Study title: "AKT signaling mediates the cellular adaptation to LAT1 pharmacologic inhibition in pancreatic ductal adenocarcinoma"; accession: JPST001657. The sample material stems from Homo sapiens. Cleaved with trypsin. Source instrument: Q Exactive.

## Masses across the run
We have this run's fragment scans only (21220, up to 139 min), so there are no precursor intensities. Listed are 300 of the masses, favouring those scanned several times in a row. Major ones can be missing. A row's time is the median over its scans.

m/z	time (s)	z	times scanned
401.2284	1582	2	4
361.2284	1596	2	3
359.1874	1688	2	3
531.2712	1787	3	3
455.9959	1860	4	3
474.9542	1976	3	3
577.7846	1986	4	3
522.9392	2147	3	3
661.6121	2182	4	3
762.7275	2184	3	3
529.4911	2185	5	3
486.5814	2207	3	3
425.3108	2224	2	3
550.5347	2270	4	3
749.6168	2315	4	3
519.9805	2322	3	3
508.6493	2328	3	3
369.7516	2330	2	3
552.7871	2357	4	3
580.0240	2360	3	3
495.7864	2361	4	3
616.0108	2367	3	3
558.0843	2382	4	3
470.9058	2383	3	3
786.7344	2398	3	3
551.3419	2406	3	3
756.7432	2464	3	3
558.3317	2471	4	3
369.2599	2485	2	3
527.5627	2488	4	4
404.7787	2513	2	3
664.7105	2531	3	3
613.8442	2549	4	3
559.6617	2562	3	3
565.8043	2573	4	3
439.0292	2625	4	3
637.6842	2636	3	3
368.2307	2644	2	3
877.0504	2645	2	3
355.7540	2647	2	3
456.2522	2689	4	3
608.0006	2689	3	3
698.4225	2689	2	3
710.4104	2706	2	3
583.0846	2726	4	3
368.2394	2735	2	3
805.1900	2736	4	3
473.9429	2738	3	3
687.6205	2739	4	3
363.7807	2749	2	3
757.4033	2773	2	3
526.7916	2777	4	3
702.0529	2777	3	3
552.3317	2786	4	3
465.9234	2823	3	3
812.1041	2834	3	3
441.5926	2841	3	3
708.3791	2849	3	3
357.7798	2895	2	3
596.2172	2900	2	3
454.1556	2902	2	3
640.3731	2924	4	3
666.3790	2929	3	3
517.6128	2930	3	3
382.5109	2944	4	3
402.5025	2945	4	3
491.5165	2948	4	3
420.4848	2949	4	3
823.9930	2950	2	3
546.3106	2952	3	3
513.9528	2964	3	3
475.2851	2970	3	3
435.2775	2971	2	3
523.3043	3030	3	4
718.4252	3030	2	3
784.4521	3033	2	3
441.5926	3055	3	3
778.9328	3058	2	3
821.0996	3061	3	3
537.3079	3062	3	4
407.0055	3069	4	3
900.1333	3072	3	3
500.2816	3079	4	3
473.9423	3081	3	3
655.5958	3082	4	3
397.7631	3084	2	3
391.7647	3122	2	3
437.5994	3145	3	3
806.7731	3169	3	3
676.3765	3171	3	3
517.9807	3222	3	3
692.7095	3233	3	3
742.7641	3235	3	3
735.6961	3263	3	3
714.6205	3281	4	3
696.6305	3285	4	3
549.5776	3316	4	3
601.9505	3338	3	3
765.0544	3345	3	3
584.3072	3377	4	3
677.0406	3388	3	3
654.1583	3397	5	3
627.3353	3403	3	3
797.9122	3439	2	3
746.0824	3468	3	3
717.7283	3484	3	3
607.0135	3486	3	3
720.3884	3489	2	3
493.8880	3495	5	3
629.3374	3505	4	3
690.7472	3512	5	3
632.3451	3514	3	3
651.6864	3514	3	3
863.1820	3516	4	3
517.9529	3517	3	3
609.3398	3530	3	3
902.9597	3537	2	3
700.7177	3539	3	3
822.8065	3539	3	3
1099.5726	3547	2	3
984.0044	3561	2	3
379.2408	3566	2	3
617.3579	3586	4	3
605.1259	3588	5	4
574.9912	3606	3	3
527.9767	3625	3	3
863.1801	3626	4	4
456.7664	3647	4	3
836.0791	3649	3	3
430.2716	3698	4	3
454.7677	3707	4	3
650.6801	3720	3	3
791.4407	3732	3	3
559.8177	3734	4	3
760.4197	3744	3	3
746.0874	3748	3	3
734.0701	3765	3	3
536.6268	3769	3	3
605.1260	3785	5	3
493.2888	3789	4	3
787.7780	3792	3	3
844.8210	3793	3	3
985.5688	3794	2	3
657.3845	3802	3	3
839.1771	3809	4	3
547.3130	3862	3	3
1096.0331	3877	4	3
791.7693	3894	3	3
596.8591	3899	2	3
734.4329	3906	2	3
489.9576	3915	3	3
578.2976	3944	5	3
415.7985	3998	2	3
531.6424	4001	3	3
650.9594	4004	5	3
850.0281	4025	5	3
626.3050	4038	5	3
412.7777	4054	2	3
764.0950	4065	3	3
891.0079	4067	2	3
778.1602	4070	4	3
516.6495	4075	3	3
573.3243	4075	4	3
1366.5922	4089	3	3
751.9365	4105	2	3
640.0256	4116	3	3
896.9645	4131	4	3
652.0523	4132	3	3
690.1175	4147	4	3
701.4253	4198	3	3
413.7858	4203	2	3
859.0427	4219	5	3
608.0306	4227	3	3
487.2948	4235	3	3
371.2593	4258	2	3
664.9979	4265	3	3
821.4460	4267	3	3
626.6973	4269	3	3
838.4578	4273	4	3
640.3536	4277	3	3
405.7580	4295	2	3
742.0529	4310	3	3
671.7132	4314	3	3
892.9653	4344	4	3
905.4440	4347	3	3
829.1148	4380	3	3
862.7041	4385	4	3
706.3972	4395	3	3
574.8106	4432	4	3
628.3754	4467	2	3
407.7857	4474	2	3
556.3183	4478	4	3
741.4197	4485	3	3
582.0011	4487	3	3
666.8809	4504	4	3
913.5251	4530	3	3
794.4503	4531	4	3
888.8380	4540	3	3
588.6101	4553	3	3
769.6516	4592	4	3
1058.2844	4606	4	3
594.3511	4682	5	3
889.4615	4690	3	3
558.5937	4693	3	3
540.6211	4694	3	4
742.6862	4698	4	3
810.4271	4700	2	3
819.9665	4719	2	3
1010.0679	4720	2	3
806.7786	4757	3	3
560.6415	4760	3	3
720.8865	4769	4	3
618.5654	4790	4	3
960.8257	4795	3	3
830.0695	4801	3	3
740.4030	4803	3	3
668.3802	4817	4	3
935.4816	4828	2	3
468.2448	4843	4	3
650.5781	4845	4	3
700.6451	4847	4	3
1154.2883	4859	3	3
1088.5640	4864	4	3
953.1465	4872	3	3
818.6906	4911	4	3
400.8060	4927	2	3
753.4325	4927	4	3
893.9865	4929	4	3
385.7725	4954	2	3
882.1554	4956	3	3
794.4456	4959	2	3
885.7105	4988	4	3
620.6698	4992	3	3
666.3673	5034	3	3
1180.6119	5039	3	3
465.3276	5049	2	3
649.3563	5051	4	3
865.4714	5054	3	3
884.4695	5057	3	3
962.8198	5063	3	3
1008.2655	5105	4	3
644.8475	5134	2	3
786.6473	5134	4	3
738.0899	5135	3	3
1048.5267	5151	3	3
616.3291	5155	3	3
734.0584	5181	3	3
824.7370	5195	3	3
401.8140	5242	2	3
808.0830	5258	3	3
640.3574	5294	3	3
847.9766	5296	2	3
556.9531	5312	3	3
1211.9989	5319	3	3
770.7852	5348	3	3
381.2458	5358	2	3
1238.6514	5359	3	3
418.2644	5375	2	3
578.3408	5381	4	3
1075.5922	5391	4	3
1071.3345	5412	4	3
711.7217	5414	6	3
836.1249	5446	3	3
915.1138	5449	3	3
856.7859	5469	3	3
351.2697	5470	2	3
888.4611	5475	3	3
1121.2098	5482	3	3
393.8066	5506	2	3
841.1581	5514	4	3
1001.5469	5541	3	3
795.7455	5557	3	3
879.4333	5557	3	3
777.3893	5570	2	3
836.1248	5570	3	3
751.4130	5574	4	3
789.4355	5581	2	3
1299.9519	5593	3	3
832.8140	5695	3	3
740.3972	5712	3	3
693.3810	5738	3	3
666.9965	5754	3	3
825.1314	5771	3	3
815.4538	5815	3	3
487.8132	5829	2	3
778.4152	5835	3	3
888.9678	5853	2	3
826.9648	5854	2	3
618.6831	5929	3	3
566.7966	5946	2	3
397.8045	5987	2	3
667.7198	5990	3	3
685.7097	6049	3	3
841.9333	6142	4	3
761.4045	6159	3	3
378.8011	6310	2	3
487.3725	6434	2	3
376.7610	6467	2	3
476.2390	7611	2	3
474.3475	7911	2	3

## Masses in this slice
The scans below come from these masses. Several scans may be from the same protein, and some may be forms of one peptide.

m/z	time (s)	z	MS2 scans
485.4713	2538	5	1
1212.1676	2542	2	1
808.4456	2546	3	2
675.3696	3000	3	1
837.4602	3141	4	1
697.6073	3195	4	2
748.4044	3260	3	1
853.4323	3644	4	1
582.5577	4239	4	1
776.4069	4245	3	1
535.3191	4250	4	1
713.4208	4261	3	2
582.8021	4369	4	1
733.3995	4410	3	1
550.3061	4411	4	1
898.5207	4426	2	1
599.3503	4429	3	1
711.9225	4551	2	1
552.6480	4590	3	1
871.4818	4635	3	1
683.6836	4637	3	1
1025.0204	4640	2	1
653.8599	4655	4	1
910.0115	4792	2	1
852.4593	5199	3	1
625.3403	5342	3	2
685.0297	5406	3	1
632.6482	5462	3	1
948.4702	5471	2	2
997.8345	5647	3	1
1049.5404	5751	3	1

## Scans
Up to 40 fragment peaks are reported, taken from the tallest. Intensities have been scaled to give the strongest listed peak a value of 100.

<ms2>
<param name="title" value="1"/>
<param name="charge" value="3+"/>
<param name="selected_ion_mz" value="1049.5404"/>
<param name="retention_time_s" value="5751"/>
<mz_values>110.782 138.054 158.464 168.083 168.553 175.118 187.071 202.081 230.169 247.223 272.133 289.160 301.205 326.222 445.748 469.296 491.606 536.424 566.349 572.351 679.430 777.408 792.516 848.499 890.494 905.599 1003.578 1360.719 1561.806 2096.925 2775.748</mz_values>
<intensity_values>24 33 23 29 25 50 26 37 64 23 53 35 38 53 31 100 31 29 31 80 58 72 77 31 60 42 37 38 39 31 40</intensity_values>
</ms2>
What each peak is:
y1: 175.118
int(EG): 187.071
int(NS): 202.081
intact tag: 230.169
y2-NH3: 272.133
y2: 289.160
b1: 301.205
b3-H3PO4: 469.296
b4-H3PO4: 566.349
y5: 572.351
b5-H3PO4: 679.430
b5: 777.408
b6-H3PO4: 792.516
y7: 848.499
b6: 890.494
b7-H3PO4: 905.599
b7: 1003.578
Ranked matches:
- [TMT6plex]-AVS[Phospho]PLLLTTTNSSEGLSM[Oxidation]GNYIGLINR (0.90)

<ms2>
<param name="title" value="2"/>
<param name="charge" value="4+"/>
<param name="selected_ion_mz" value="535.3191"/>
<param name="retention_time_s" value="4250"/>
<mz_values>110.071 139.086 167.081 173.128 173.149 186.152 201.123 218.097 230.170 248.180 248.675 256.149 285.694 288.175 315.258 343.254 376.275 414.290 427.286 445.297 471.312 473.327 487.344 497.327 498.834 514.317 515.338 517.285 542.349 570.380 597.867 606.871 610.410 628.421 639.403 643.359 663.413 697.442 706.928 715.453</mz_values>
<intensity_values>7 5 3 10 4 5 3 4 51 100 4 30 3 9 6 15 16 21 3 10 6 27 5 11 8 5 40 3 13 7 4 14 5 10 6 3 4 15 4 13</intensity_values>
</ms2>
What each peak is:
int(IS-CO): 173.128
int(IS): 201.123
intact tag: 230.170
y3^2: 285.694
a1: 315.258
b1: 343.254
y1: 376.275
b2: 414.290
int(SK[TMT6plex]-H2O): 427.286
int(SK[TMT6plex]): 445.297
y2: 473.327
a3: 487.344
b3-H2O: 497.327
y5-H3PO4^2: 498.834
b3: 515.338
y6-H3PO4^2: 542.349
y3: 570.380
y7-H3PO4^2: 606.871
b4-H2O: 610.410
b4: 628.421
y4-H3PO4: 639.403
y8-H3PO4^2: 663.413
b5-H2O: 697.442
y9-H3PO4^2: 706.928
b5: 715.453
Ranked matches:
- [TMT6plex]-IATISLESK[TMT6plex]S[Phospho]PPK[TMT6plex] (0.98)

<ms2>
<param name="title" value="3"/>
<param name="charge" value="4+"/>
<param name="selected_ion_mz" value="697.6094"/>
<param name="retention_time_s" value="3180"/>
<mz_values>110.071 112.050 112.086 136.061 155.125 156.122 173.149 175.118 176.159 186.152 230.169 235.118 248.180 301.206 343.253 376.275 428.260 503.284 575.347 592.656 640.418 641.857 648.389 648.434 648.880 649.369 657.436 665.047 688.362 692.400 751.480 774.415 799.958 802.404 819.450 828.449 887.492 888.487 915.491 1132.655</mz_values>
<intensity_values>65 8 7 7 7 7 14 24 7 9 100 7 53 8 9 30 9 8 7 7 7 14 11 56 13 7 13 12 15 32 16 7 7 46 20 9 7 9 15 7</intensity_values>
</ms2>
What each peak is:
immonium H: 110.071
immonium R-NH3: 112.086
y1: 175.118
intact tag: 230.169
b1: 343.253
y4: 428.260
b2: 503.284
y11^2: 575.347
b4: 688.362
y13^2: 692.400
y7: 751.480
a5: 774.415
b5: 802.404
y16-H3PO4^2: 819.450
a6: 887.492
b6: 915.491
y11-NH3: 1132.655
Ranked matches:
- [TMT6plex]-LC[Carbamidomethyl]GQNLHGQS[Phospho]PHGQGRPLLPVGR (0.99)

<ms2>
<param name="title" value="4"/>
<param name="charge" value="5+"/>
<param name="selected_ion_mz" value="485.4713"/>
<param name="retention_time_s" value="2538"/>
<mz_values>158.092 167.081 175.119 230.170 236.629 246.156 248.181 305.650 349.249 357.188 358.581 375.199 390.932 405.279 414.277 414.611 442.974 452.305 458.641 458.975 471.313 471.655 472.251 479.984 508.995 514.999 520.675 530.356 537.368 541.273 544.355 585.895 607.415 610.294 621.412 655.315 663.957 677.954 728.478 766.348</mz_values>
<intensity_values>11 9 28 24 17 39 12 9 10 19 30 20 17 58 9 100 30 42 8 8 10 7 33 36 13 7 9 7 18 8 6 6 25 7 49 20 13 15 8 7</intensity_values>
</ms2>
What each peak is:
y1-NH3: 158.092
y1: 175.119
intact tag: 230.170
y4^2: 236.629
y2: 246.156
y3-H2O: 357.188
b3^3: 358.581
y3: 375.199
b4^3: 390.932
b5^3: 414.611
b6^3: 452.305
y4: 472.251
b8^3: 514.999
b3^2: 537.368
y5-H3PO4: 541.273
b4^2: 585.895
b5^2: 621.412
y6-H3PO4: 655.315
b6^2: 677.954
b7^2: 728.478
Ranked matches:
- [TMT6plex]-K[TMT6plex]K[TMT6plex]EPAITSQNS[Phospho]PEAR (0.99)

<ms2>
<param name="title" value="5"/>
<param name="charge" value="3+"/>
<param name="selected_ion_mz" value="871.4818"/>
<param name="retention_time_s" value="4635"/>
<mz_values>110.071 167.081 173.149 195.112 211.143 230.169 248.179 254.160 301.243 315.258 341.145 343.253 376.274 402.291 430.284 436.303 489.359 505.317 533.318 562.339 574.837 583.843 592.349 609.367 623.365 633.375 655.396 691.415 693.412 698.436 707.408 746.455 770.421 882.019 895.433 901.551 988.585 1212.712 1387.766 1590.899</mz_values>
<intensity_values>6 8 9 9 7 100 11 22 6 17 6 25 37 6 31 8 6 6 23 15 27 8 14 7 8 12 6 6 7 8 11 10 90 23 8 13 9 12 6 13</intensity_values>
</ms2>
What each peak is:
int(PL): 211.143
intact tag: 230.169
int(PR): 254.160
a1: 315.258
int(PQD): 341.145
b1: 343.253
y1: 376.274
a2: 402.291
b2: 430.284
y2: 505.317
y3: 562.339
y4: 633.375
b4: 655.396
y5: 746.455
b5: 770.421
y10: 1212.712
Ranked matches:
- [TMT6plex]-LSPQDPRPLS[Phospho]PGALQLAGEK[TMT6plex] (0.99)

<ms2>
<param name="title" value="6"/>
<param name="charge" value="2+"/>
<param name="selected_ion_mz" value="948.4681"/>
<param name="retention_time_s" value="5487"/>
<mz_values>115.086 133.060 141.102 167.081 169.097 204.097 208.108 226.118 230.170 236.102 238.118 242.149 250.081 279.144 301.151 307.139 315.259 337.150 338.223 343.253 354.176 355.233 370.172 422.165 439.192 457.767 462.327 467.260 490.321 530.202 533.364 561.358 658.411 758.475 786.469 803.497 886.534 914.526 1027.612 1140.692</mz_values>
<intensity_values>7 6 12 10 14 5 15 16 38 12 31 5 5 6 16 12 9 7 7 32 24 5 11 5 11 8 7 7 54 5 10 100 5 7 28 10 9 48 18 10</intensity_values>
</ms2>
What each peak is:
y1: 133.060
int(AP-CO): 141.102
int(AP): 169.097
y2: 204.097
int(PQ): 226.118
intact tag: 230.170
int(QI): 242.149
y3: 301.151
a1: 315.259
b1: 343.253
int(PQQ): 354.176
int(QIL): 355.233
y4-H3PO4: 370.172
a2: 462.327
int(PQQI): 467.260
b2: 490.321
y5-H3PO4: 530.202
a3: 533.364
b3: 561.358
b4: 658.411
a5: 758.475
b5: 786.469
a6: 886.534
b6: 914.526
b7: 1027.612
b8: 1140.692
Ranked matches:
- [TMT6plex]-LFAPQQILQC[Carbamidomethyl]S[Phospho]PAN (0.99)

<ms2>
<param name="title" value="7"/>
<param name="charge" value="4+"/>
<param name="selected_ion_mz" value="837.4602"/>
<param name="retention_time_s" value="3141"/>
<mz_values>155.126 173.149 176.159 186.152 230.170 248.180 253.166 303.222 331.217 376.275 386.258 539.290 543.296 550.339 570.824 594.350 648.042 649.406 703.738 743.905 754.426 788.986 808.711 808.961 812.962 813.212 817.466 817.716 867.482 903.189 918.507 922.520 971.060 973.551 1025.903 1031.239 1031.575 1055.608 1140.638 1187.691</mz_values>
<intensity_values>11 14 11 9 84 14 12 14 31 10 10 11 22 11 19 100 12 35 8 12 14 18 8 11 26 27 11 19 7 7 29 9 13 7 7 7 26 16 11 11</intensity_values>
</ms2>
What each peak is:
intact tag: 230.170
a1: 303.222
b1: 331.217
y1: 376.275
b3: 543.296
y3: 550.339
b7-H3PO4^2: 570.824
y9^2: 594.350
y4: 649.406
y16^3: 703.738
y12^2: 743.905
int(PK[TMT6plex]PSD): 754.426
p-H3PO4^4: 812.962
p-H3PO4^4 isotope: 813.212
y7: 918.507
y14^2: 971.060
b14-H3PO4^2: 1031.575
b7-H3PO4: 1140.638
y9: 1187.691
Ranked matches:
- [TMT6plex]-TPDGNK[TMT6plex]S[Phospho]PAPK[TMT6plex]PSDLRPGDVSSK[TMT6plex] (0.99)

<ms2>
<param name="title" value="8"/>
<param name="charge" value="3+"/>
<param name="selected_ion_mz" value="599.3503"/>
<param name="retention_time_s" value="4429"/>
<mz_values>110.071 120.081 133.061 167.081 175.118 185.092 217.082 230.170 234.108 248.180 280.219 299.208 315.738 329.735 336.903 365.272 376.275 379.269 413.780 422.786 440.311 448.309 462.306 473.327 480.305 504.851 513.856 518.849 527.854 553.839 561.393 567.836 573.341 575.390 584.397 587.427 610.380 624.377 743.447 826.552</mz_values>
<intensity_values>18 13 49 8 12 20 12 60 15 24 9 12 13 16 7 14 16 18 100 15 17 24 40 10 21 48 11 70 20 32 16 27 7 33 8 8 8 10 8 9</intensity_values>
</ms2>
What each peak is:
y1: 133.061
y2-NH3: 217.082
intact tag: 230.170
y2: 234.108
b2^2: 329.735
b3^2: 379.269
b4-H3PO4^2: 413.780
b5-H3PO4^2: 462.306
b6-H3PO4^2: 518.849
b6^2: 567.836
b7-H3PO4^2: 575.390
b1: 587.427
b7^2: 624.377
b4-H3PO4: 826.552
Ranked matches:
- [TMT6plex]-K[TMT6plex]AVS[Phospho]PLLLTTTN (0.99)

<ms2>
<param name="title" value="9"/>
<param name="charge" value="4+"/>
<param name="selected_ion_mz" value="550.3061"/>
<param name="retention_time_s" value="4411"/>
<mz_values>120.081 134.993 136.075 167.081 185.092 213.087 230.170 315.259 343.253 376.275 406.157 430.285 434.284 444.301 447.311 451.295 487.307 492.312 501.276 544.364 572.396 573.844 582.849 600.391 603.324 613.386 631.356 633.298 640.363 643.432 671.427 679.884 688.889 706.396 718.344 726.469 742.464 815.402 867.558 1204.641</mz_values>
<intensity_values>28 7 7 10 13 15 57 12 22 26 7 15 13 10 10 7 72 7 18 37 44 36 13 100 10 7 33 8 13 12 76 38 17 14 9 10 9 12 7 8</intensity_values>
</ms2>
What each peak is:
immonium Y: 136.075
int(PD-CO): 185.092
int(PD): 213.087
intact tag: 230.170
a1: 315.259
b1: 343.253
y1: 376.275
b2: 430.285
y2: 447.311
b3: 487.307
y7-H3PO4^2: 492.312
y3: 544.364
a4: 572.396
y8-H3PO4^2: 573.844
b4: 600.391
y4-H3PO4: 613.386
y9-H3PO4^2: 631.356
int(PDYTR): 633.298
a5: 643.432
b5: 671.427
y10-H3PO4^2: 679.884
y5-H3PO4: 726.469
b6: 742.464
Ranked matches:
- [TMT6plex]-LSGLAAPDYTRLS[Phospho]PAK[TMT6plex] (0.95)

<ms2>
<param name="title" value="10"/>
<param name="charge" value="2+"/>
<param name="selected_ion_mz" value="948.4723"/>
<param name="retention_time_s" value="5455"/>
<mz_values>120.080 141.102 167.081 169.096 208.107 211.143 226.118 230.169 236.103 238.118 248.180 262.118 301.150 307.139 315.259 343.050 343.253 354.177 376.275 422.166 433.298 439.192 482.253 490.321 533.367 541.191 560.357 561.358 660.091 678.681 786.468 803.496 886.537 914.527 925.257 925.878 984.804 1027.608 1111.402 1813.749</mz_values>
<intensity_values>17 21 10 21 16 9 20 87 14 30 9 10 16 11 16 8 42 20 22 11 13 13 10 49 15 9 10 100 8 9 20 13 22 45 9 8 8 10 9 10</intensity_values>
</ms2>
The same precursor as scan 6. Recurring here: scan 6's b1, b2, b3, b5, b6, b7 and y3.
What each peak is:
immonium F: 120.080
int(AP-CO): 141.102
int(AP): 169.096
int(PQ): 226.118
intact tag: 230.169
y3: 301.150
a1: 315.259
b1: 343.253
int(PQQ): 354.177
b2: 490.321
a3: 533.367
b3: 561.358
b5: 786.468
a6: 886.537
b6: 914.527
b7: 1027.608
Ranked matches:
- [TMT6plex]-LFAPQQILQC[Carbamidomethyl]S[Phospho]PAN (0.99)

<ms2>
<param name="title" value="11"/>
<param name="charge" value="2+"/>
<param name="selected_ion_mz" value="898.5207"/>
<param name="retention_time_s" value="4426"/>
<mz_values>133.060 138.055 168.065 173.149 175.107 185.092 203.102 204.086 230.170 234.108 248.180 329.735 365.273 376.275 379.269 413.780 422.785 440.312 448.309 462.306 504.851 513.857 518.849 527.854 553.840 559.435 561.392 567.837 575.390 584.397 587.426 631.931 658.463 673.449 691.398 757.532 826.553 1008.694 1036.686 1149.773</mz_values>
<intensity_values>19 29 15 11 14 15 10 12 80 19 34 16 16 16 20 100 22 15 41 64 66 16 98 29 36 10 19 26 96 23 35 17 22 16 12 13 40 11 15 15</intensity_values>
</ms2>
The same neutral mass as scan 8, in a different charge state and at about the same time. Shared peaks include that scan's b1, b6^2, y1 and y2.
What each peak is:
y1: 133.060
intact tag: 230.170
y2: 234.108
b6-H3PO4^2: 518.849
a1: 559.435
b6^2: 567.837
b7-H3PO4^2: 575.390
b1: 587.426
b8-H3PO4^2: 631.931
b2: 658.463
b3: 757.532
b4-H3PO4: 826.553
b6-H3PO4: 1036.686
b7-H3PO4: 1149.773
Ranked matches:
- [TMT6plex]-K[TMT6plex]AVS[Phospho]PLLLTTTN (0.99)

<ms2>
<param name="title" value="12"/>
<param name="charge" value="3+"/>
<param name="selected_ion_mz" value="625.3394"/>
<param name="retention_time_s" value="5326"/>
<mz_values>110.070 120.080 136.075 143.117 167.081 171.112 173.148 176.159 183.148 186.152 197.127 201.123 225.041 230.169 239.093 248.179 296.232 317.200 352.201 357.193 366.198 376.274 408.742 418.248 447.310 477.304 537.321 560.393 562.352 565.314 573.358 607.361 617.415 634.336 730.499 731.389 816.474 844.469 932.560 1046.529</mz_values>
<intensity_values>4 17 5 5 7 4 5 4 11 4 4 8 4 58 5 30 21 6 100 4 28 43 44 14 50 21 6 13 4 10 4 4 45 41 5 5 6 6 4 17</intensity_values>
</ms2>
What each peak is:
immonium F: 120.080
int(IG-CO): 143.117
int(IG): 171.112
int(IS): 201.123
intact tag: 230.169
b1: 317.200
y1: 376.274
b2: 418.248
y2: 447.310
a3: 537.321
y3: 560.393
b3: 565.314
y4: 617.415
b4-H3PO4: 634.336
y5: 730.499
b5-H3PO4: 731.389
b6-H3PO4: 844.469
y7: 932.560
b8-H3PO4: 1046.529
Ranked matches:
- [TMT6plex]-STFS[Phospho]PISDIGLAK[TMT6plex] (0.99)

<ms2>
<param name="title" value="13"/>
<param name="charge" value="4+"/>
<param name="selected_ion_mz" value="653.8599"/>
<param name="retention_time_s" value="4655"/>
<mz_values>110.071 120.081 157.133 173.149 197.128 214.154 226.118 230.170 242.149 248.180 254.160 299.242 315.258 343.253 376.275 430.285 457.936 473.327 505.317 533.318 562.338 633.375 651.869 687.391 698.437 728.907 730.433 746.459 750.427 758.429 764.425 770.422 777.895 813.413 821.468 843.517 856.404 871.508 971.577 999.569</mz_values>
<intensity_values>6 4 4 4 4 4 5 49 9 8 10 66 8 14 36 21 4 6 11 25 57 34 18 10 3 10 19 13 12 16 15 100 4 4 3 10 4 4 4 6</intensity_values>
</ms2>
The same neutral mass as scan 5, at another charge and at about the same time. The peaks in common include scan 5's b1, b2, b5, y1, y2, y3, y4 and y5.
What each peak is:
int(LQ-CO): 214.154
int(PQ): 226.118
intact tag: 230.170
int(LQ): 242.149
int(PR): 254.160
a1: 315.258
b1: 343.253
y1: 376.275
b2: 430.285
y2: 505.317
y3: 562.338
y4: 633.375
b10-H3PO4^2: 651.869
b12-H3PO4^2: 728.907
y5: 746.459
b13-H3PO4^2: 764.425
b5: 770.422
b12^2: 777.895
b13^2: 813.413
Ranked matches:
- [TMT6plex]-LSPQDPRPLS[Phospho]PGALQLAGEK[TMT6plex] (0.99)

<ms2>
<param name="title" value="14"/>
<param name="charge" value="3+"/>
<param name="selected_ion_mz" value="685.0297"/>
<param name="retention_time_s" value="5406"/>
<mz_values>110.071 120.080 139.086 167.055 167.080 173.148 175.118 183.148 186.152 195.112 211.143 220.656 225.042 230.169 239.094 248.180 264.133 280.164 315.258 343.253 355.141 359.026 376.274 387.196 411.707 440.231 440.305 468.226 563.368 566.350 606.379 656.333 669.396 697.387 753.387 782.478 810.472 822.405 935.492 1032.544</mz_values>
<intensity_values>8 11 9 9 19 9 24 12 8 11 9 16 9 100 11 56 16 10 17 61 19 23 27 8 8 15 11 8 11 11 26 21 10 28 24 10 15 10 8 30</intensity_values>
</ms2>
What each peak is:
y1: 175.118
intact tag: 230.169
a1: 315.258
b1: 343.253
int(PPC[Carbamidomethyl]): 355.141
y3: 387.196
y8-H3PO4^2: 411.707
b2: 440.305
int(PPC[Carbamidomethyl]L): 468.226
y6: 656.333
a4: 669.396
b4: 697.387
y7: 753.387
a5: 782.478
b5: 810.472
y8-H3PO4: 822.405
y9-H3PO4: 935.492
y10-H3PO4: 1032.544
Ranked matches:
- [TMT6plex]-LPPC[Carbamidomethyl]LLPLS[Phospho]PPTAPDR (0.99)

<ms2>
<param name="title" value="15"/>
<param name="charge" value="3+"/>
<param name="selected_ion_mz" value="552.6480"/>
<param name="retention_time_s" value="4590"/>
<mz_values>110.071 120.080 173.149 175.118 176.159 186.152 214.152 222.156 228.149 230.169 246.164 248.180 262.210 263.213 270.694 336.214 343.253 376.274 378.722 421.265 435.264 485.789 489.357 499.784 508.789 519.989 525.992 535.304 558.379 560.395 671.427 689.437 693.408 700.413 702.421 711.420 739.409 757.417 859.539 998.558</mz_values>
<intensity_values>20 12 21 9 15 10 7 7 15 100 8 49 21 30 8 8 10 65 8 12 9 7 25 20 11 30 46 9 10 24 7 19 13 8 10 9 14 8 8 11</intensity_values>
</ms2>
What each peak is:
b2-H3PO4^2: 228.149
intact tag: 230.169
y4-H2O^2: 336.214
y1: 376.274
b5-H3PO4^2: 378.722
y6-H2O^2: 421.265
b6-H3PO4^2: 435.264
y2: 489.357
b7-H3PO4^2: 499.784
p-H3PO4^3: 519.989
b8-H3PO4^2: 535.304
y3: 560.395
y4-H2O: 671.427
y4: 689.437
y6: 859.539
b7-H3PO4: 998.558
Ranked matches:
- [TMT6plex]-S[Phospho]RLMGLEALK[TMT6plex] (0.99)

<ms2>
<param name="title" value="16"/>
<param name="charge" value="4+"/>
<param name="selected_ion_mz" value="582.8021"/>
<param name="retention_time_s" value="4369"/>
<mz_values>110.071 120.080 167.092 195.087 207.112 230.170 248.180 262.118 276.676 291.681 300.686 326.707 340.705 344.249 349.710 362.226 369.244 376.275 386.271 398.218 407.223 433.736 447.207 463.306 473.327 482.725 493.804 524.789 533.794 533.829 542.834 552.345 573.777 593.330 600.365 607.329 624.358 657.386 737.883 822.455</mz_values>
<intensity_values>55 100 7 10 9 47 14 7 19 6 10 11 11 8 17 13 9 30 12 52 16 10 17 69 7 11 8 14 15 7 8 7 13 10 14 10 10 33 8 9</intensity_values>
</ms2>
What each peak is:
immonium H: 110.071
immonium F: 120.080
int(GH-CO): 167.092
int(GH): 195.087
intact tag: 230.170
int(FN): 262.118
b3-H2O^2: 276.676
y3-H2O^2: 291.681
y3^2: 300.686
b4-H2O^2: 340.705
b4^2: 349.710
y1: 376.275
b1: 386.271
b5-H2O^2: 398.218
b5^2: 407.223
b6-H2O^2: 433.736
y2: 463.306
b8-H3PO4^2: 533.794
b3-H2O: 552.345
b8-H2O^2: 573.777
y3: 600.365
b9-H3PO4^2: 607.329
y4: 657.386
b11-H3PO4^2: 737.883
Ranked matches:
- [TMT6plex]-RPSQN[Deamidated]AIS[Phospho]FFNVGHSK[TMT6plex] (0.70)

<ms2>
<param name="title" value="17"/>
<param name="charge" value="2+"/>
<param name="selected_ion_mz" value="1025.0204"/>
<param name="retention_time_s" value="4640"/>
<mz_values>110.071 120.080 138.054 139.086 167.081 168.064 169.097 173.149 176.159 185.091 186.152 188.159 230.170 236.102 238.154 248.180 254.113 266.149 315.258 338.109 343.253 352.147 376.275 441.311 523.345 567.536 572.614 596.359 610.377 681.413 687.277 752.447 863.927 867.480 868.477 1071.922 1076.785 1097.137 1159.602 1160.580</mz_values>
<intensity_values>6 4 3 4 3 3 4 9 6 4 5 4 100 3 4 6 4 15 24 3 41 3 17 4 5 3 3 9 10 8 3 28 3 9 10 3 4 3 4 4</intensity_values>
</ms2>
What each peak is:
immonium F: 120.080
int(PS-H2O): 167.081
int(PS): 185.091
intact tag: 230.170
a1: 315.258
b1: 343.253
y1: 376.275
y2: 523.345
b4-H3PO4: 596.359
y3: 610.377
y4: 681.413
y5: 752.447
y6: 867.480
y6 isotope: 868.477
y8: 1159.602
Ranked matches:
- [TMT6plex]-LPSS[Phospho]PVYEDAASFK[TMT6plex] (0.80)
- [TMT6plex]-LPS[Phospho]SPVYEDAASFK[TMT6plex] (0.15)
The peaks do not settle the modification site.

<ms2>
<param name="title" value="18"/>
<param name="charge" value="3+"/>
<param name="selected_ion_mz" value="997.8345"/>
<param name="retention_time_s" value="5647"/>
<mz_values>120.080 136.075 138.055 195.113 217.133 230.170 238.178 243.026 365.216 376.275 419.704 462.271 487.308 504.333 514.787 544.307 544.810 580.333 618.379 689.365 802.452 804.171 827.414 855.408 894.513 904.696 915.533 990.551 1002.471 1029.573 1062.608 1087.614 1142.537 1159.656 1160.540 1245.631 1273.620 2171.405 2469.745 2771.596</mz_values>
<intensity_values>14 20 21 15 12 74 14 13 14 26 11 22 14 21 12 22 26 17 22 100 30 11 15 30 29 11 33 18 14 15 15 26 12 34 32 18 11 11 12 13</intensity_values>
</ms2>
What each peak is:
immonium F: 120.080
immonium Y: 136.075
int(PP): 195.113
intact tag: 230.170
y1: 376.275
b3: 487.308
y2: 504.333
y7^2: 544.307
y7^2 isotope: 544.810
y3: 618.379
b5: 689.365
b6: 802.452
b7: 915.533
y6: 990.551
b8: 1029.573
y7: 1087.614
y17-H2O^2: 1142.537
Ranked matches:
- [TMT6plex]-LGSSDILNYS[Phospho]GNLMEPPFQNQK[TMT6plex] with an M+1 precursor (0.50)
- [TMT6plex]-LGSSDILNY[Phospho]SGNLMEPPFQNQK[TMT6plex] with an M+1 precursor (0.35)
The peaks do not settle the modification site.

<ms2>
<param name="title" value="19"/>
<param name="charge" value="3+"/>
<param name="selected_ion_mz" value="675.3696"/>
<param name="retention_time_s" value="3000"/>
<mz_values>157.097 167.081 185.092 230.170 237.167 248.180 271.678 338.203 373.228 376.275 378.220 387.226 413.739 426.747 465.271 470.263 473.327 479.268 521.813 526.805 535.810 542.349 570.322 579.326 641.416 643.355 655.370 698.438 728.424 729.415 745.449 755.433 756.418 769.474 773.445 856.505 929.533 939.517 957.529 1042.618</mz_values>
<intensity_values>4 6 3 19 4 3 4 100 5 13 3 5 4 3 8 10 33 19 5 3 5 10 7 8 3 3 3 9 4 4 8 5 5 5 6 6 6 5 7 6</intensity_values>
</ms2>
What each peak is:
int(GV): 157.097
int(PS-H2O): 167.081
int(PS): 185.092
intact tag: 230.170
y2^2: 237.167
y3-H3PO4^2: 271.678
y1: 376.275
b6-H2O^2: 378.220
b6^2: 387.226
b7-H2O^2: 426.747
b8-H2O^2: 470.263
y2: 473.327
b8^2: 479.268
b9-H2O^2: 526.805
b9^2: 535.810
y3-H3PO4: 542.349
b10-H2O^2: 570.322
b10^2: 579.326
y4-H3PO4: 641.416
b12^2: 643.355
b5-NH3: 655.370
y5-H3PO4: 698.438
a6: 745.449
b6-H2O: 755.433
b6-NH3: 756.418
y6-H3PO4: 769.474
b6: 773.445
y7-H3PO4: 856.505
a8: 929.533
b8-H2O: 939.517
b8: 957.529
Ranked matches:
- [TMT6plex]-RASAGTPSLSAGVS[Phospho]PK[TMT6plex] (0.99)

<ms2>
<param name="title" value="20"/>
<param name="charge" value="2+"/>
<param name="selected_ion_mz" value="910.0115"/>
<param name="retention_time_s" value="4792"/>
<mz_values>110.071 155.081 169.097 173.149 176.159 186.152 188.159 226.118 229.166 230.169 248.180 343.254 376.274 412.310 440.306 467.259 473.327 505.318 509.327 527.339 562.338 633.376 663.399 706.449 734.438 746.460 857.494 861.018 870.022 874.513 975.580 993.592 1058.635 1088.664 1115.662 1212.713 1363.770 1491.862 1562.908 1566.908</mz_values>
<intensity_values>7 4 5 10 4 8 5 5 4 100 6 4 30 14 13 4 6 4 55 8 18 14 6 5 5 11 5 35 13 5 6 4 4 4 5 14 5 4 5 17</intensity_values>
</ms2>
Against scan 13, the neutral mass is about 793.40 Da lighter. The peaks in common include that scan's y1, y2, y3, y4 and y5.
What each peak is:
int(PG): 155.081
int(PGA): 226.118
intact tag: 230.169
y1: 376.274
a2: 412.310
b2: 440.306
int(PGALQ): 467.259
y2: 505.318
b3-H3PO4: 509.327
y3: 562.338
y4: 633.376
b5-H3PO4: 663.399
b6-H3PO4: 734.438
y5: 746.460
y6-NH3: 857.494
p-H3PO4^2: 861.018
y6: 874.513
b8-H3PO4: 975.580
y8: 1058.635
b9-H3PO4: 1088.664
y9: 1115.662
y10: 1212.713
Ranked matches:
- [TMT6plex]-PLS[Phospho]PGALQLAGEK[TMT6plex] (0.99)

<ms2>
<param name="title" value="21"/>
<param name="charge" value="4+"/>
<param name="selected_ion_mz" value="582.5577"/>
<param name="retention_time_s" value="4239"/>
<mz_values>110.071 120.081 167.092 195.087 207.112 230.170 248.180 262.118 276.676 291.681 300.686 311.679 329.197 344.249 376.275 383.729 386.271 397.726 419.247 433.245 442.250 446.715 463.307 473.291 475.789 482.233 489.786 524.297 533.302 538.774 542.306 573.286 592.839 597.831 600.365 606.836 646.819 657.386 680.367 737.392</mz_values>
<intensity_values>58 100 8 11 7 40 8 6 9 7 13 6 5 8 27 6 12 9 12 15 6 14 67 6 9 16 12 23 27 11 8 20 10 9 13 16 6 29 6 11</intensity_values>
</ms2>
What each peak is:
immonium H: 110.071
immonium F: 120.081
int(GH-CO): 167.092
int(GH): 195.087
intact tag: 230.170
int(FN): 262.118
b3-H3PO4^2: 276.676
y3-H2O^2: 291.681
y3^2: 300.686
y4^2: 329.197
y1: 376.275
b1: 386.271
b5-H3PO4^2: 397.726
b6-H3PO4^2: 433.245
b5^2: 446.715
y2: 463.307
b6^2: 482.233
b7-H3PO4^2: 489.786
b8-H3PO4^2: 533.302
b7^2: 538.774
b8-H2O^2: 573.286
y3: 600.365
b9-H3PO4^2: 606.836
b9-H2O^2: 646.819
y4: 657.386
b10-H3PO4^2: 680.367
b11-H3PO4^2: 737.392
Ranked matches:
- [TMT6plex]-RPS[Phospho]QNAISFFNVGHSK[TMT6plex] (0.99)

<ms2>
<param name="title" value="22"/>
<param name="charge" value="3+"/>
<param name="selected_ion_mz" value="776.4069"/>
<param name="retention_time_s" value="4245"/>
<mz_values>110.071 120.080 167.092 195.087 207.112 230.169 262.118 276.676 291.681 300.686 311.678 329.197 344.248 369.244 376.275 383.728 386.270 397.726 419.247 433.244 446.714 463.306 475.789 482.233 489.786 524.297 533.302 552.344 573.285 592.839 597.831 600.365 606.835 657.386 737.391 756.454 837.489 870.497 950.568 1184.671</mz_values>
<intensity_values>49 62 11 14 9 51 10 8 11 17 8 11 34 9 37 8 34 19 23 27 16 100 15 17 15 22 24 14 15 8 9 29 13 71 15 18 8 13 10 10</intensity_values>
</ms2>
Same neutral mass as scan 21, in a different charge state and at about the same time. Recurring here: scan 21's b5^2, b6^2, y1, y2, y3, y3^2, y4 and y4^2.
What each peak is:
immonium H: 110.071
immonium F: 120.080
int(GH-CO): 167.092
int(GH): 195.087
intact tag: 230.169
int(FN): 262.118
b3-H3PO4^2: 276.676
y3-H2O^2: 291.681
y3^2: 300.686
y4^2: 329.197
y1: 376.275
b1: 386.270
b5-H3PO4^2: 397.726
b6-H3PO4^2: 433.244
b5^2: 446.714
y2: 463.306
b6^2: 482.233
b7-H3PO4^2: 489.786
b8-H3PO4^2: 533.302
b3-H3PO4: 552.344
b8-H2O^2: 573.285
y3: 600.365
b9-H3PO4^2: 606.835
y4: 657.386
b11-H3PO4^2: 737.391
y5: 756.454
y6: 870.497
Ranked matches:
- [TMT6plex]-RPS[Phospho]QNAISFFNVGHSK[TMT6plex] (0.99)

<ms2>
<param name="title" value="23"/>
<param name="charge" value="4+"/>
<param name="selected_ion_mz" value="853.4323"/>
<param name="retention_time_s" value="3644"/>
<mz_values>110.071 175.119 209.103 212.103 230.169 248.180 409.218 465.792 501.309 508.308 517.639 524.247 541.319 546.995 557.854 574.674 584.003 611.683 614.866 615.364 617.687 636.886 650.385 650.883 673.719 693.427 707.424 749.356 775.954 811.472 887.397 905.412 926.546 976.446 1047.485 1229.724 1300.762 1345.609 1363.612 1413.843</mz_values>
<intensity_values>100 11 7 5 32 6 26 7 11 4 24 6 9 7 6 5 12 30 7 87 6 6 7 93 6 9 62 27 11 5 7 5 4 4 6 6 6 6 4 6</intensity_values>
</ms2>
What each peak is:
immonium H: 110.071
y1: 175.119
int(HA): 209.103
intact tag: 230.169
y3: 409.218
b4^2: 465.792
b5^2: 501.309
b10^3: 517.639
y4: 524.247
b11^3: 541.319
b6^2: 557.854
b12^3: 584.003
b7^2: 615.364
b13^3: 617.687
b8^2: 650.883
b9^2: 707.424
y6: 749.356
b10^2: 775.954
b11^2: 811.472
y8-H3PO4: 905.412
y9-H3PO4: 976.446
y10-H3PO4: 1047.485
b7: 1229.724
b8: 1300.762
y13-H3PO4: 1363.612
b9: 1413.843
Ranked matches:
- [TMT6plex]-K[TMT6plex]NQTALDALHAQTVSQTAASS[Phospho]PQDAYR (0.85)
- [TMT6plex]-K[TMT6plex]NQTALDALHAQTVSQTAAS[Phospho]SPQDAYR (0.15)
The peaks do not settle the modification site.

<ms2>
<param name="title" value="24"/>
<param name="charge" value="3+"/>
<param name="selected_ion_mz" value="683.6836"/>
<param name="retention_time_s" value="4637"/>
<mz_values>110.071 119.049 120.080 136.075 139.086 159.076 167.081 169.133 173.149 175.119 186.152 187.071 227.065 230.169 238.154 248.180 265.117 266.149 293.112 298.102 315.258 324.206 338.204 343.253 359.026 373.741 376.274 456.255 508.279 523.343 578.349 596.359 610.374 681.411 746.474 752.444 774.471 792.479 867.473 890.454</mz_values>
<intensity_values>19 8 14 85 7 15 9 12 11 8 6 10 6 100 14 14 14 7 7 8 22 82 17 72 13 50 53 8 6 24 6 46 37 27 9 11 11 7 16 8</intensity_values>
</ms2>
What each peak is:
immonium F: 120.080
immonium Y: 136.075
int(AS): 159.076
int(DA): 187.071
intact tag: 230.169
int(YE-CO): 265.117
int(YE): 293.112
a1: 315.258
b1: 343.253
y1: 376.274
y2: 523.343
b4-H3PO4: 596.359
y3: 610.374
y4: 681.411
y5: 752.444
b6-H3PO4: 792.479
y6: 867.473
b6: 890.454
Ranked matches:
- [TMT6plex]-LPSS[Phospho]PVYEDAASFK[TMT6plex] (0.80)
- [TMT6plex]-LPS[Phospho]SPVYEDAASFK[TMT6plex] (0.15)
The peaks do not settle the modification site.

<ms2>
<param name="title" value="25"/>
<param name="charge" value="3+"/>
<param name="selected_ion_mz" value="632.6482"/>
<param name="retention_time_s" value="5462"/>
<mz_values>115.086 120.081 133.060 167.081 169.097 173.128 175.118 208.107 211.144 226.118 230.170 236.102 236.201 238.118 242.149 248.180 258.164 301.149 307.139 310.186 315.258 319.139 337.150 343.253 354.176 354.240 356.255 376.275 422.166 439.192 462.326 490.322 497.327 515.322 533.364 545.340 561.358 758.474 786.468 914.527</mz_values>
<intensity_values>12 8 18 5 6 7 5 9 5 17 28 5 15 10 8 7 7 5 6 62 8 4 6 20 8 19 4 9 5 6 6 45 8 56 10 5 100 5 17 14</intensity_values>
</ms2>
The same neutral mass as scan 6, in a different charge state and at about the same time. Shared peaks include scan 6's b1, b2, b3, b5, b6, y1 and y3.
What each peak is:
immonium F: 120.081
y1: 133.060
int(AP): 169.097
int(PQ): 226.118
intact tag: 230.170
int(QI): 242.149
y3: 301.149
a1: 315.258
b1: 343.253
int(PQQ): 354.176
a2: 462.326
b2: 490.322
a3: 533.364
b3: 561.358
a5: 758.474
b5: 786.468
b6: 914.527
Ranked matches:
- [TMT6plex]-LFAPQQILQC[Carbamidomethyl]S[Phospho]PAN (0.99)

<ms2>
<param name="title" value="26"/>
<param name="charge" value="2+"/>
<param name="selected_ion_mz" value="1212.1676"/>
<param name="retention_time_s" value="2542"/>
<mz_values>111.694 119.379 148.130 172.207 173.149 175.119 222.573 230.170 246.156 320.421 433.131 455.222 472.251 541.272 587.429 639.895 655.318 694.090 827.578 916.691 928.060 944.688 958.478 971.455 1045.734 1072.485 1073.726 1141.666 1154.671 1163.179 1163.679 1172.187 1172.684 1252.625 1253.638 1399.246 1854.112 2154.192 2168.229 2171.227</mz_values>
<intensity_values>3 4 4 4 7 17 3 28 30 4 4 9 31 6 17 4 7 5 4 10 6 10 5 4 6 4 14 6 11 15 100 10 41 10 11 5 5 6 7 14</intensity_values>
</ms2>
The same neutral mass as scan 4, at another charge and at about the same time. The peaks in common include scan 4's y1, y2 and y4.
What each peak is:
y1: 175.119
intact tag: 230.170
y2: 246.156
y4-NH3: 455.222
y4: 472.251
y5-H3PO4: 541.272
b1: 587.429
y6-H3PO4: 655.318
a2: 916.691
b2: 944.688
y9-H3PO4: 971.455
a3: 1045.734
b3: 1073.726
p-H3PO4^2: 1163.179
y12-H3PO4: 1252.625
y12-H3PO4 isotope: 1253.638
b11-H3PO4: 1854.112
Ranked matches:
- [TMT6plex]-K[TMT6plex]K[TMT6plex]EPAITSQNS[Phospho]PEAR (0.99)

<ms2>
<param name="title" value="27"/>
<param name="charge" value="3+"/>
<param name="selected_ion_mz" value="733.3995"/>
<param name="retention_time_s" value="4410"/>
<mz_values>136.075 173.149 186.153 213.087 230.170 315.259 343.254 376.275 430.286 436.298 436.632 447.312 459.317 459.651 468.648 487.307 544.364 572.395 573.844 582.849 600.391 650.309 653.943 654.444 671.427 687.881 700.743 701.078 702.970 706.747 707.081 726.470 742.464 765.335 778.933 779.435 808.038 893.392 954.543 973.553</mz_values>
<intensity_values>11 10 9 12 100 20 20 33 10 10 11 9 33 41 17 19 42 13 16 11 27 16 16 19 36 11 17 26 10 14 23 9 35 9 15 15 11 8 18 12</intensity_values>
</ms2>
The same neutral mass as scan 9, in a different charge state and at about the same time. Shared peaks include scan 9's b2, b3, b4, b5, b6, y1, y2 and y3.
What each peak is:
immonium Y: 136.075
int(PD): 213.087
intact tag: 230.170
a1: 315.259
b1: 343.254
y1: 376.275
b2: 430.286
y2: 447.312
a3: 459.317
b3: 487.307
y3: 544.364
a4: 572.395
y8-H3PO4^2: 573.844
b4: 600.391
b5: 671.427
b11^2: 687.881
p-H3PO4^3: 700.743
p-H3PO4^3 isotope: 701.078
y5-H3PO4: 726.470
b6: 742.464
b13-H3PO4^2: 778.933
b13-H3PO4^2 isotope: 779.435
b8: 954.543
Ranked matches:
- [TMT6plex]-LSGLAAPDYTRLS[Phospho]PAK[TMT6plex] (0.90)

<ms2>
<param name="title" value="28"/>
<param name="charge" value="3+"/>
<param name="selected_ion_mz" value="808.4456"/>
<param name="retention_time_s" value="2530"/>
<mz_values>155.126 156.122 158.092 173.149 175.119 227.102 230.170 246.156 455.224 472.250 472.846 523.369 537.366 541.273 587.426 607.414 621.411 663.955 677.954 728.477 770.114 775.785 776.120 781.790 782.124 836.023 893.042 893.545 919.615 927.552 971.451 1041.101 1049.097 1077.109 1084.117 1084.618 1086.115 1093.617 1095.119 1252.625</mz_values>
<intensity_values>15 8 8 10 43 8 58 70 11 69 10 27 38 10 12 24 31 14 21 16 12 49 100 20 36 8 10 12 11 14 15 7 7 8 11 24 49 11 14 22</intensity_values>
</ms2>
The same neutral mass as scan 4, at another charge and at about the same time. Shared peaks include scan 4's b3^2, b5^2, b6^2, b7^2, y1, y2 and y4.
What each peak is:
y1-NH3: 158.092
y1: 175.119
int(EP): 227.102
intact tag: 230.170
y2: 246.156
y4-NH3: 455.224
y4: 472.250
b2^2: 472.846
b3^2: 537.366
y5-H3PO4: 541.273
b1: 587.426
b5^2: 621.411
b6^2: 677.954
b7^2: 728.477
p-H3PO4^3: 775.785
p-H3PO4^3 isotope: 776.120
b9^2: 836.023
b10^2: 893.042
b10^2 isotope: 893.545
b11-H3PO4^2: 927.552
y9-H3PO4: 971.451
y12-H3PO4: 1252.625
Ranked matches:
- [TMT6plex]-K[TMT6plex]K[TMT6plex]EPAITSQNS[Phospho]PEAR (0.99)

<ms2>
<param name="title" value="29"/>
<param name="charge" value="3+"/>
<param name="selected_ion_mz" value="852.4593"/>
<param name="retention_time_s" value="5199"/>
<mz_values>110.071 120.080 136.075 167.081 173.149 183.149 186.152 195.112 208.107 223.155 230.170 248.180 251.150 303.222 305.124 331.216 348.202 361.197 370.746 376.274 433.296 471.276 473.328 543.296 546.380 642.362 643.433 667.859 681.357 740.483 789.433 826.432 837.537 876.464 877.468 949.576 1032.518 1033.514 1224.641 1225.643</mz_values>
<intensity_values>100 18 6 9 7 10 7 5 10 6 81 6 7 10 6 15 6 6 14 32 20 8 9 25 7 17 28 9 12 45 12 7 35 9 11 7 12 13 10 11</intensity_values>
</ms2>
What each peak is:
immonium H: 110.071
immonium F: 120.080
int(PP): 195.112
int(LH-CO): 223.155
intact tag: 230.170
int(LH): 251.150
a1: 303.222
b1: 331.216
int(PLH): 348.202
y5^2: 370.746
y1: 376.274
y2: 433.296
b3: 543.296
y3: 546.380
b4: 642.362
y4: 643.433
y5: 740.483
b5: 789.433
y6: 837.537
b6: 876.464
b8-H3PO4: 1032.518
b8-H3PO4 isotope: 1033.514
Ranked matches:
- [TMT6plex]-TPDVFSSS[Phospho]PLHLQPPPLGK[TMT6plex] (0.70)
- [TMT6plex]-TPDVFSS[Phospho]SPLHLQPPPLGK[TMT6plex] (0.25)
The peaks do not settle the modification site.

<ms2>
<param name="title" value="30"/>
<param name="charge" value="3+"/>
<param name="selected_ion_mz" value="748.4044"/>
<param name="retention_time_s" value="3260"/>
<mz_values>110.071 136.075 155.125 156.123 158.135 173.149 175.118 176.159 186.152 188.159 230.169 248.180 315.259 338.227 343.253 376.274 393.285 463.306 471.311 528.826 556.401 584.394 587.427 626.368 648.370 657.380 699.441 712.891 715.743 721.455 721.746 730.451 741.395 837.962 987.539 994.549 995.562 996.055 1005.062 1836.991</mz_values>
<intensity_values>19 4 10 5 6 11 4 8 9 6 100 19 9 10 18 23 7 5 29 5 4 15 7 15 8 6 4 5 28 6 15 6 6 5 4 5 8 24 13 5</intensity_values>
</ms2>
What each peak is:
immonium H: 110.071
immonium Y: 136.075
intact tag: 230.169
a1: 315.259
b1: 343.253
y1: 376.274
y2: 463.306
b2: 471.311
a3: 556.401
b3: 584.394
y3: 626.368
y7-H3PO4^2: 648.370
y8-H3PO4^2: 712.891
p-H3PO4^3: 715.743
b4: 721.455
y4: 741.395
y10-H3PO4^2: 837.962
Ranked matches:
- [TMT6plex]-LQLHES[Phospho]QK[TMT6plex]DYSK[TMT6plex] (0.99)

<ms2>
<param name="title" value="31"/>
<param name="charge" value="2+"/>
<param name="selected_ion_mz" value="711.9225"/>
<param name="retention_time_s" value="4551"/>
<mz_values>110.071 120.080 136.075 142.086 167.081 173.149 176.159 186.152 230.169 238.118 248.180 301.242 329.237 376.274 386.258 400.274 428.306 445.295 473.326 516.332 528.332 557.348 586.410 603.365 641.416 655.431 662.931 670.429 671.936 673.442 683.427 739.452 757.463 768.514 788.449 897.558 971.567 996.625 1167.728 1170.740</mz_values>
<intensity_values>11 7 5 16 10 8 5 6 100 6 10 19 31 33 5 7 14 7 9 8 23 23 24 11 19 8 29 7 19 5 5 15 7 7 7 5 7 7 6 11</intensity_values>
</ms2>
What each peak is:
intact tag: 230.169
a1: 301.242
b1: 329.237
y1: 376.274
b2: 428.306
b3: 557.348
y3: 586.410
y4-H3PO4: 655.431
p-H3PO4^2: 662.931
b4: 670.429
b5-H3PO4: 739.452
y5-H3PO4: 768.514
y6-H3PO4: 897.558
y7-H3PO4: 996.625
Ranked matches:
- [TMT6plex]-VVELS[Phospho]PLK[TMT6plex] (0.99)

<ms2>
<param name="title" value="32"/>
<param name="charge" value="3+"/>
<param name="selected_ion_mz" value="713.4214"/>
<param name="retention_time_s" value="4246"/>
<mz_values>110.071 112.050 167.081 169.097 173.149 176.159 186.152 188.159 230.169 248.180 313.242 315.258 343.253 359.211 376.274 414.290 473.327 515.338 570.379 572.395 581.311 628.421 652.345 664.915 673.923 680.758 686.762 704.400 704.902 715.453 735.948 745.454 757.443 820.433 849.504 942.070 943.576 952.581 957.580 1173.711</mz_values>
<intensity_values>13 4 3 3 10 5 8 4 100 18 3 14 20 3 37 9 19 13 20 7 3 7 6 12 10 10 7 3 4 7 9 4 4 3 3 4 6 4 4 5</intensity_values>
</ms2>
The same neutral mass as scan 2, at another charge and at about the same time. The peaks in common include that scan's b1, b2, b3, b4, b5, y1, y2 and y3.
What each peak is:
intact tag: 230.169
a1: 315.258
b1: 343.253
y1: 376.274
b2: 414.290
y2: 473.327
b3: 515.338
y3: 570.379
b4: 628.421
p-H3PO4^3: 680.758
b5: 715.453
b10-H3PO4^2: 735.948
y12-H3PO4^2: 849.504
b7: 957.580
Ranked matches:
- [TMT6plex]-IATISLESK[TMT6plex]S[Phospho]PPK[TMT6plex] (0.85)
- [TMT6plex]-IATISLES[Phospho]K[TMT6plex]SPPK[TMT6plex] (0.15)
The peaks do not settle the modification site.

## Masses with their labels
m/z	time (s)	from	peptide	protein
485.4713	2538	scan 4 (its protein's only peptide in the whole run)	[TMT6plex]-K[TMT6plex]K[TMT6plex]EPAITSQNS[Phospho]PEAR	TCEA1 (rests on one peptide)
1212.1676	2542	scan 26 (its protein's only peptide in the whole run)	[TMT6plex]-K[TMT6plex]K[TMT6plex]EPAITSQNS[Phospho]PEAR	TCEA1 (rests on one peptide)
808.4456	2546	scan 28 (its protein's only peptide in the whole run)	[TMT6plex]-K[TMT6plex]K[TMT6plex]EPAITSQNS[Phospho]PEAR	TCEA1 (rests on one peptide)
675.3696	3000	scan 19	[TMT6plex]-RASAGTPSLSAGVS[Phospho]PK[TMT6plex]	DOT1L
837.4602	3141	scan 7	[TMT6plex]-TPDGNK[TMT6plex]S[Phospho]PAPK[TMT6plex]PSDLRPGDVSSK[TMT6plex]	CALD1 (or a close relative)
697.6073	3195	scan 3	[TMT6plex]-LC[Carbamidomethyl]GQNLHGQS[Phospho]PHGQGRPLLPVGR	CBFA2T2
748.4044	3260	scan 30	[TMT6plex]-LQLHES[Phospho]QK[TMT6plex]DYSK[TMT6plex]	a variant or close relative of CTTN
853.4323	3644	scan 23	[TMT6plex]-K[TMT6plex]NQTALDALHAQTVSQTAASS[Phospho]PQDAYR (site uncertain)	DOT1L
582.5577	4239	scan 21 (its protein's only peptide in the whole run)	[TMT6plex]-RPS[Phospho]QNAISFFNVGHSK[TMT6plex]	OSBPL11 (rests on one peptide)
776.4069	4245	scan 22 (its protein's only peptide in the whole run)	[TMT6plex]-RPS[Phospho]QNAISFFNVGHSK[TMT6plex]	OSBPL11 (rests on one peptide)
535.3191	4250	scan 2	[TMT6plex]-IATISLESK[TMT6plex]S[Phospho]PPK[TMT6plex]	DOT1L
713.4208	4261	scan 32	[TMT6plex]-IATISLESK[TMT6plex]S[Phospho]PPK[TMT6plex] (site uncertain)	DOT1L
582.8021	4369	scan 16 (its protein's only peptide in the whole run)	[TMT6plex]-RPSQN[Deamidated]AIS[Phospho]FFNVGHSK[TMT6plex] (uncertain)	OSBPL11, if the peptide is right (rests on one peptide)
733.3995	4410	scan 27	[TMT6plex]-LSGLAAPDYTRLS[Phospho]PAK[TMT6plex]	DOT1L
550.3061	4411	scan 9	[TMT6plex]-LSGLAAPDYTRLS[Phospho]PAK[TMT6plex]	DOT1L
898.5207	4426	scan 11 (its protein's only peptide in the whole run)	[TMT6plex]-K[TMT6plex]AVS[Phospho]PLLLTTTN	EIF2AK2 (rests on one peptide)
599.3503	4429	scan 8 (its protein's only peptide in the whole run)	[TMT6plex]-K[TMT6plex]AVS[Phospho]PLLLTTTN	EIF2AK2 (rests on one peptide)
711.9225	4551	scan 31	[TMT6plex]-VVELS[Phospho]PLK[TMT6plex]	DOT1L
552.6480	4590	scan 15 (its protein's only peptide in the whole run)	[TMT6plex]-S[Phospho]RLMGLEALK[TMT6plex]	CCT5 (rests on one peptide)
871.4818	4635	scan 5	[TMT6plex]-LSPQDPRPLS[Phospho]PGALQLAGEK[TMT6plex]	DOT1L
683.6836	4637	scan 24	[TMT6plex]-LPSS[Phospho]PVYEDAASFK[TMT6plex] (site uncertain)	CTTN
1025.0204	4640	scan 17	[TMT6plex]-LPSS[Phospho]PVYEDAASFK[TMT6plex] (site uncertain)	CTTN
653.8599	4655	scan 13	[TMT6plex]-LSPQDPRPLS[Phospho]PGALQLAGEK[TMT6plex]	DOT1L
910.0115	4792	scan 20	[TMT6plex]-PLS[Phospho]PGALQLAGEK[TMT6plex]	DOT1L
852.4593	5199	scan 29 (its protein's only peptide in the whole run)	[TMT6plex]-TPDVFSSS[Phospho]PLHLQPPPLGK[TMT6plex] (site uncertain)	SOS1 (rests on one peptide)
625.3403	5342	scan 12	[TMT6plex]-STFS[Phospho]PISDIGLAK[TMT6plex]	DOT1L
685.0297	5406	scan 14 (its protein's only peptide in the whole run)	[TMT6plex]-LPPC[Carbamidomethyl]LLPLS[Phospho]PPTAPDR	TRIB3 (rests on one peptide)
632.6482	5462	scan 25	[TMT6plex]-LFAPQQILQC[Carbamidomethyl]S[Phospho]PAN	TK1
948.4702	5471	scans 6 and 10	[TMT6plex]-LFAPQQILQC[Carbamidomethyl]S[Phospho]PAN	TK1
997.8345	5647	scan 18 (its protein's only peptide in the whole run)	[TMT6plex]-LGSSDILNYS[Phospho]GNLMEPPFQNQK[TMT6plex] with an M+1 precursor (site uncertain)	TXNDC9 (rests on one peptide)
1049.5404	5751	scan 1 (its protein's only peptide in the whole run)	[TMT6plex]-AVS[Phospho]PLLLTTTNSSEGLSM[Oxidation]GNYIGLINR	EIF2AK2 (rests on one peptide)

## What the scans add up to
- Scans 1, 8 and 11: 2 peptides of Interferon-induced, double-stranded RNA-activated protein kinase (EIF2AK2, P19525). These scans cover residues 80-107 of its 551 residues.
- Scans 2, 5, 9, 12, 13, 19, 20, 23, 27, 31 and 32: 8 peptides of Histone-lysine N-methyltransferase, H3 lysine-79 specific (DOT1L, Q8TEK3). These scans cover residues 293-300, 428-454, 763-778, 825-844, 1091-1106, 1204-1216 and 1243-1255 of its 1537 residues.
- Scans 17, 24 and 30: 2 peptides of Src substrate cortactin (CTTN, Q14247) or of its close relatives.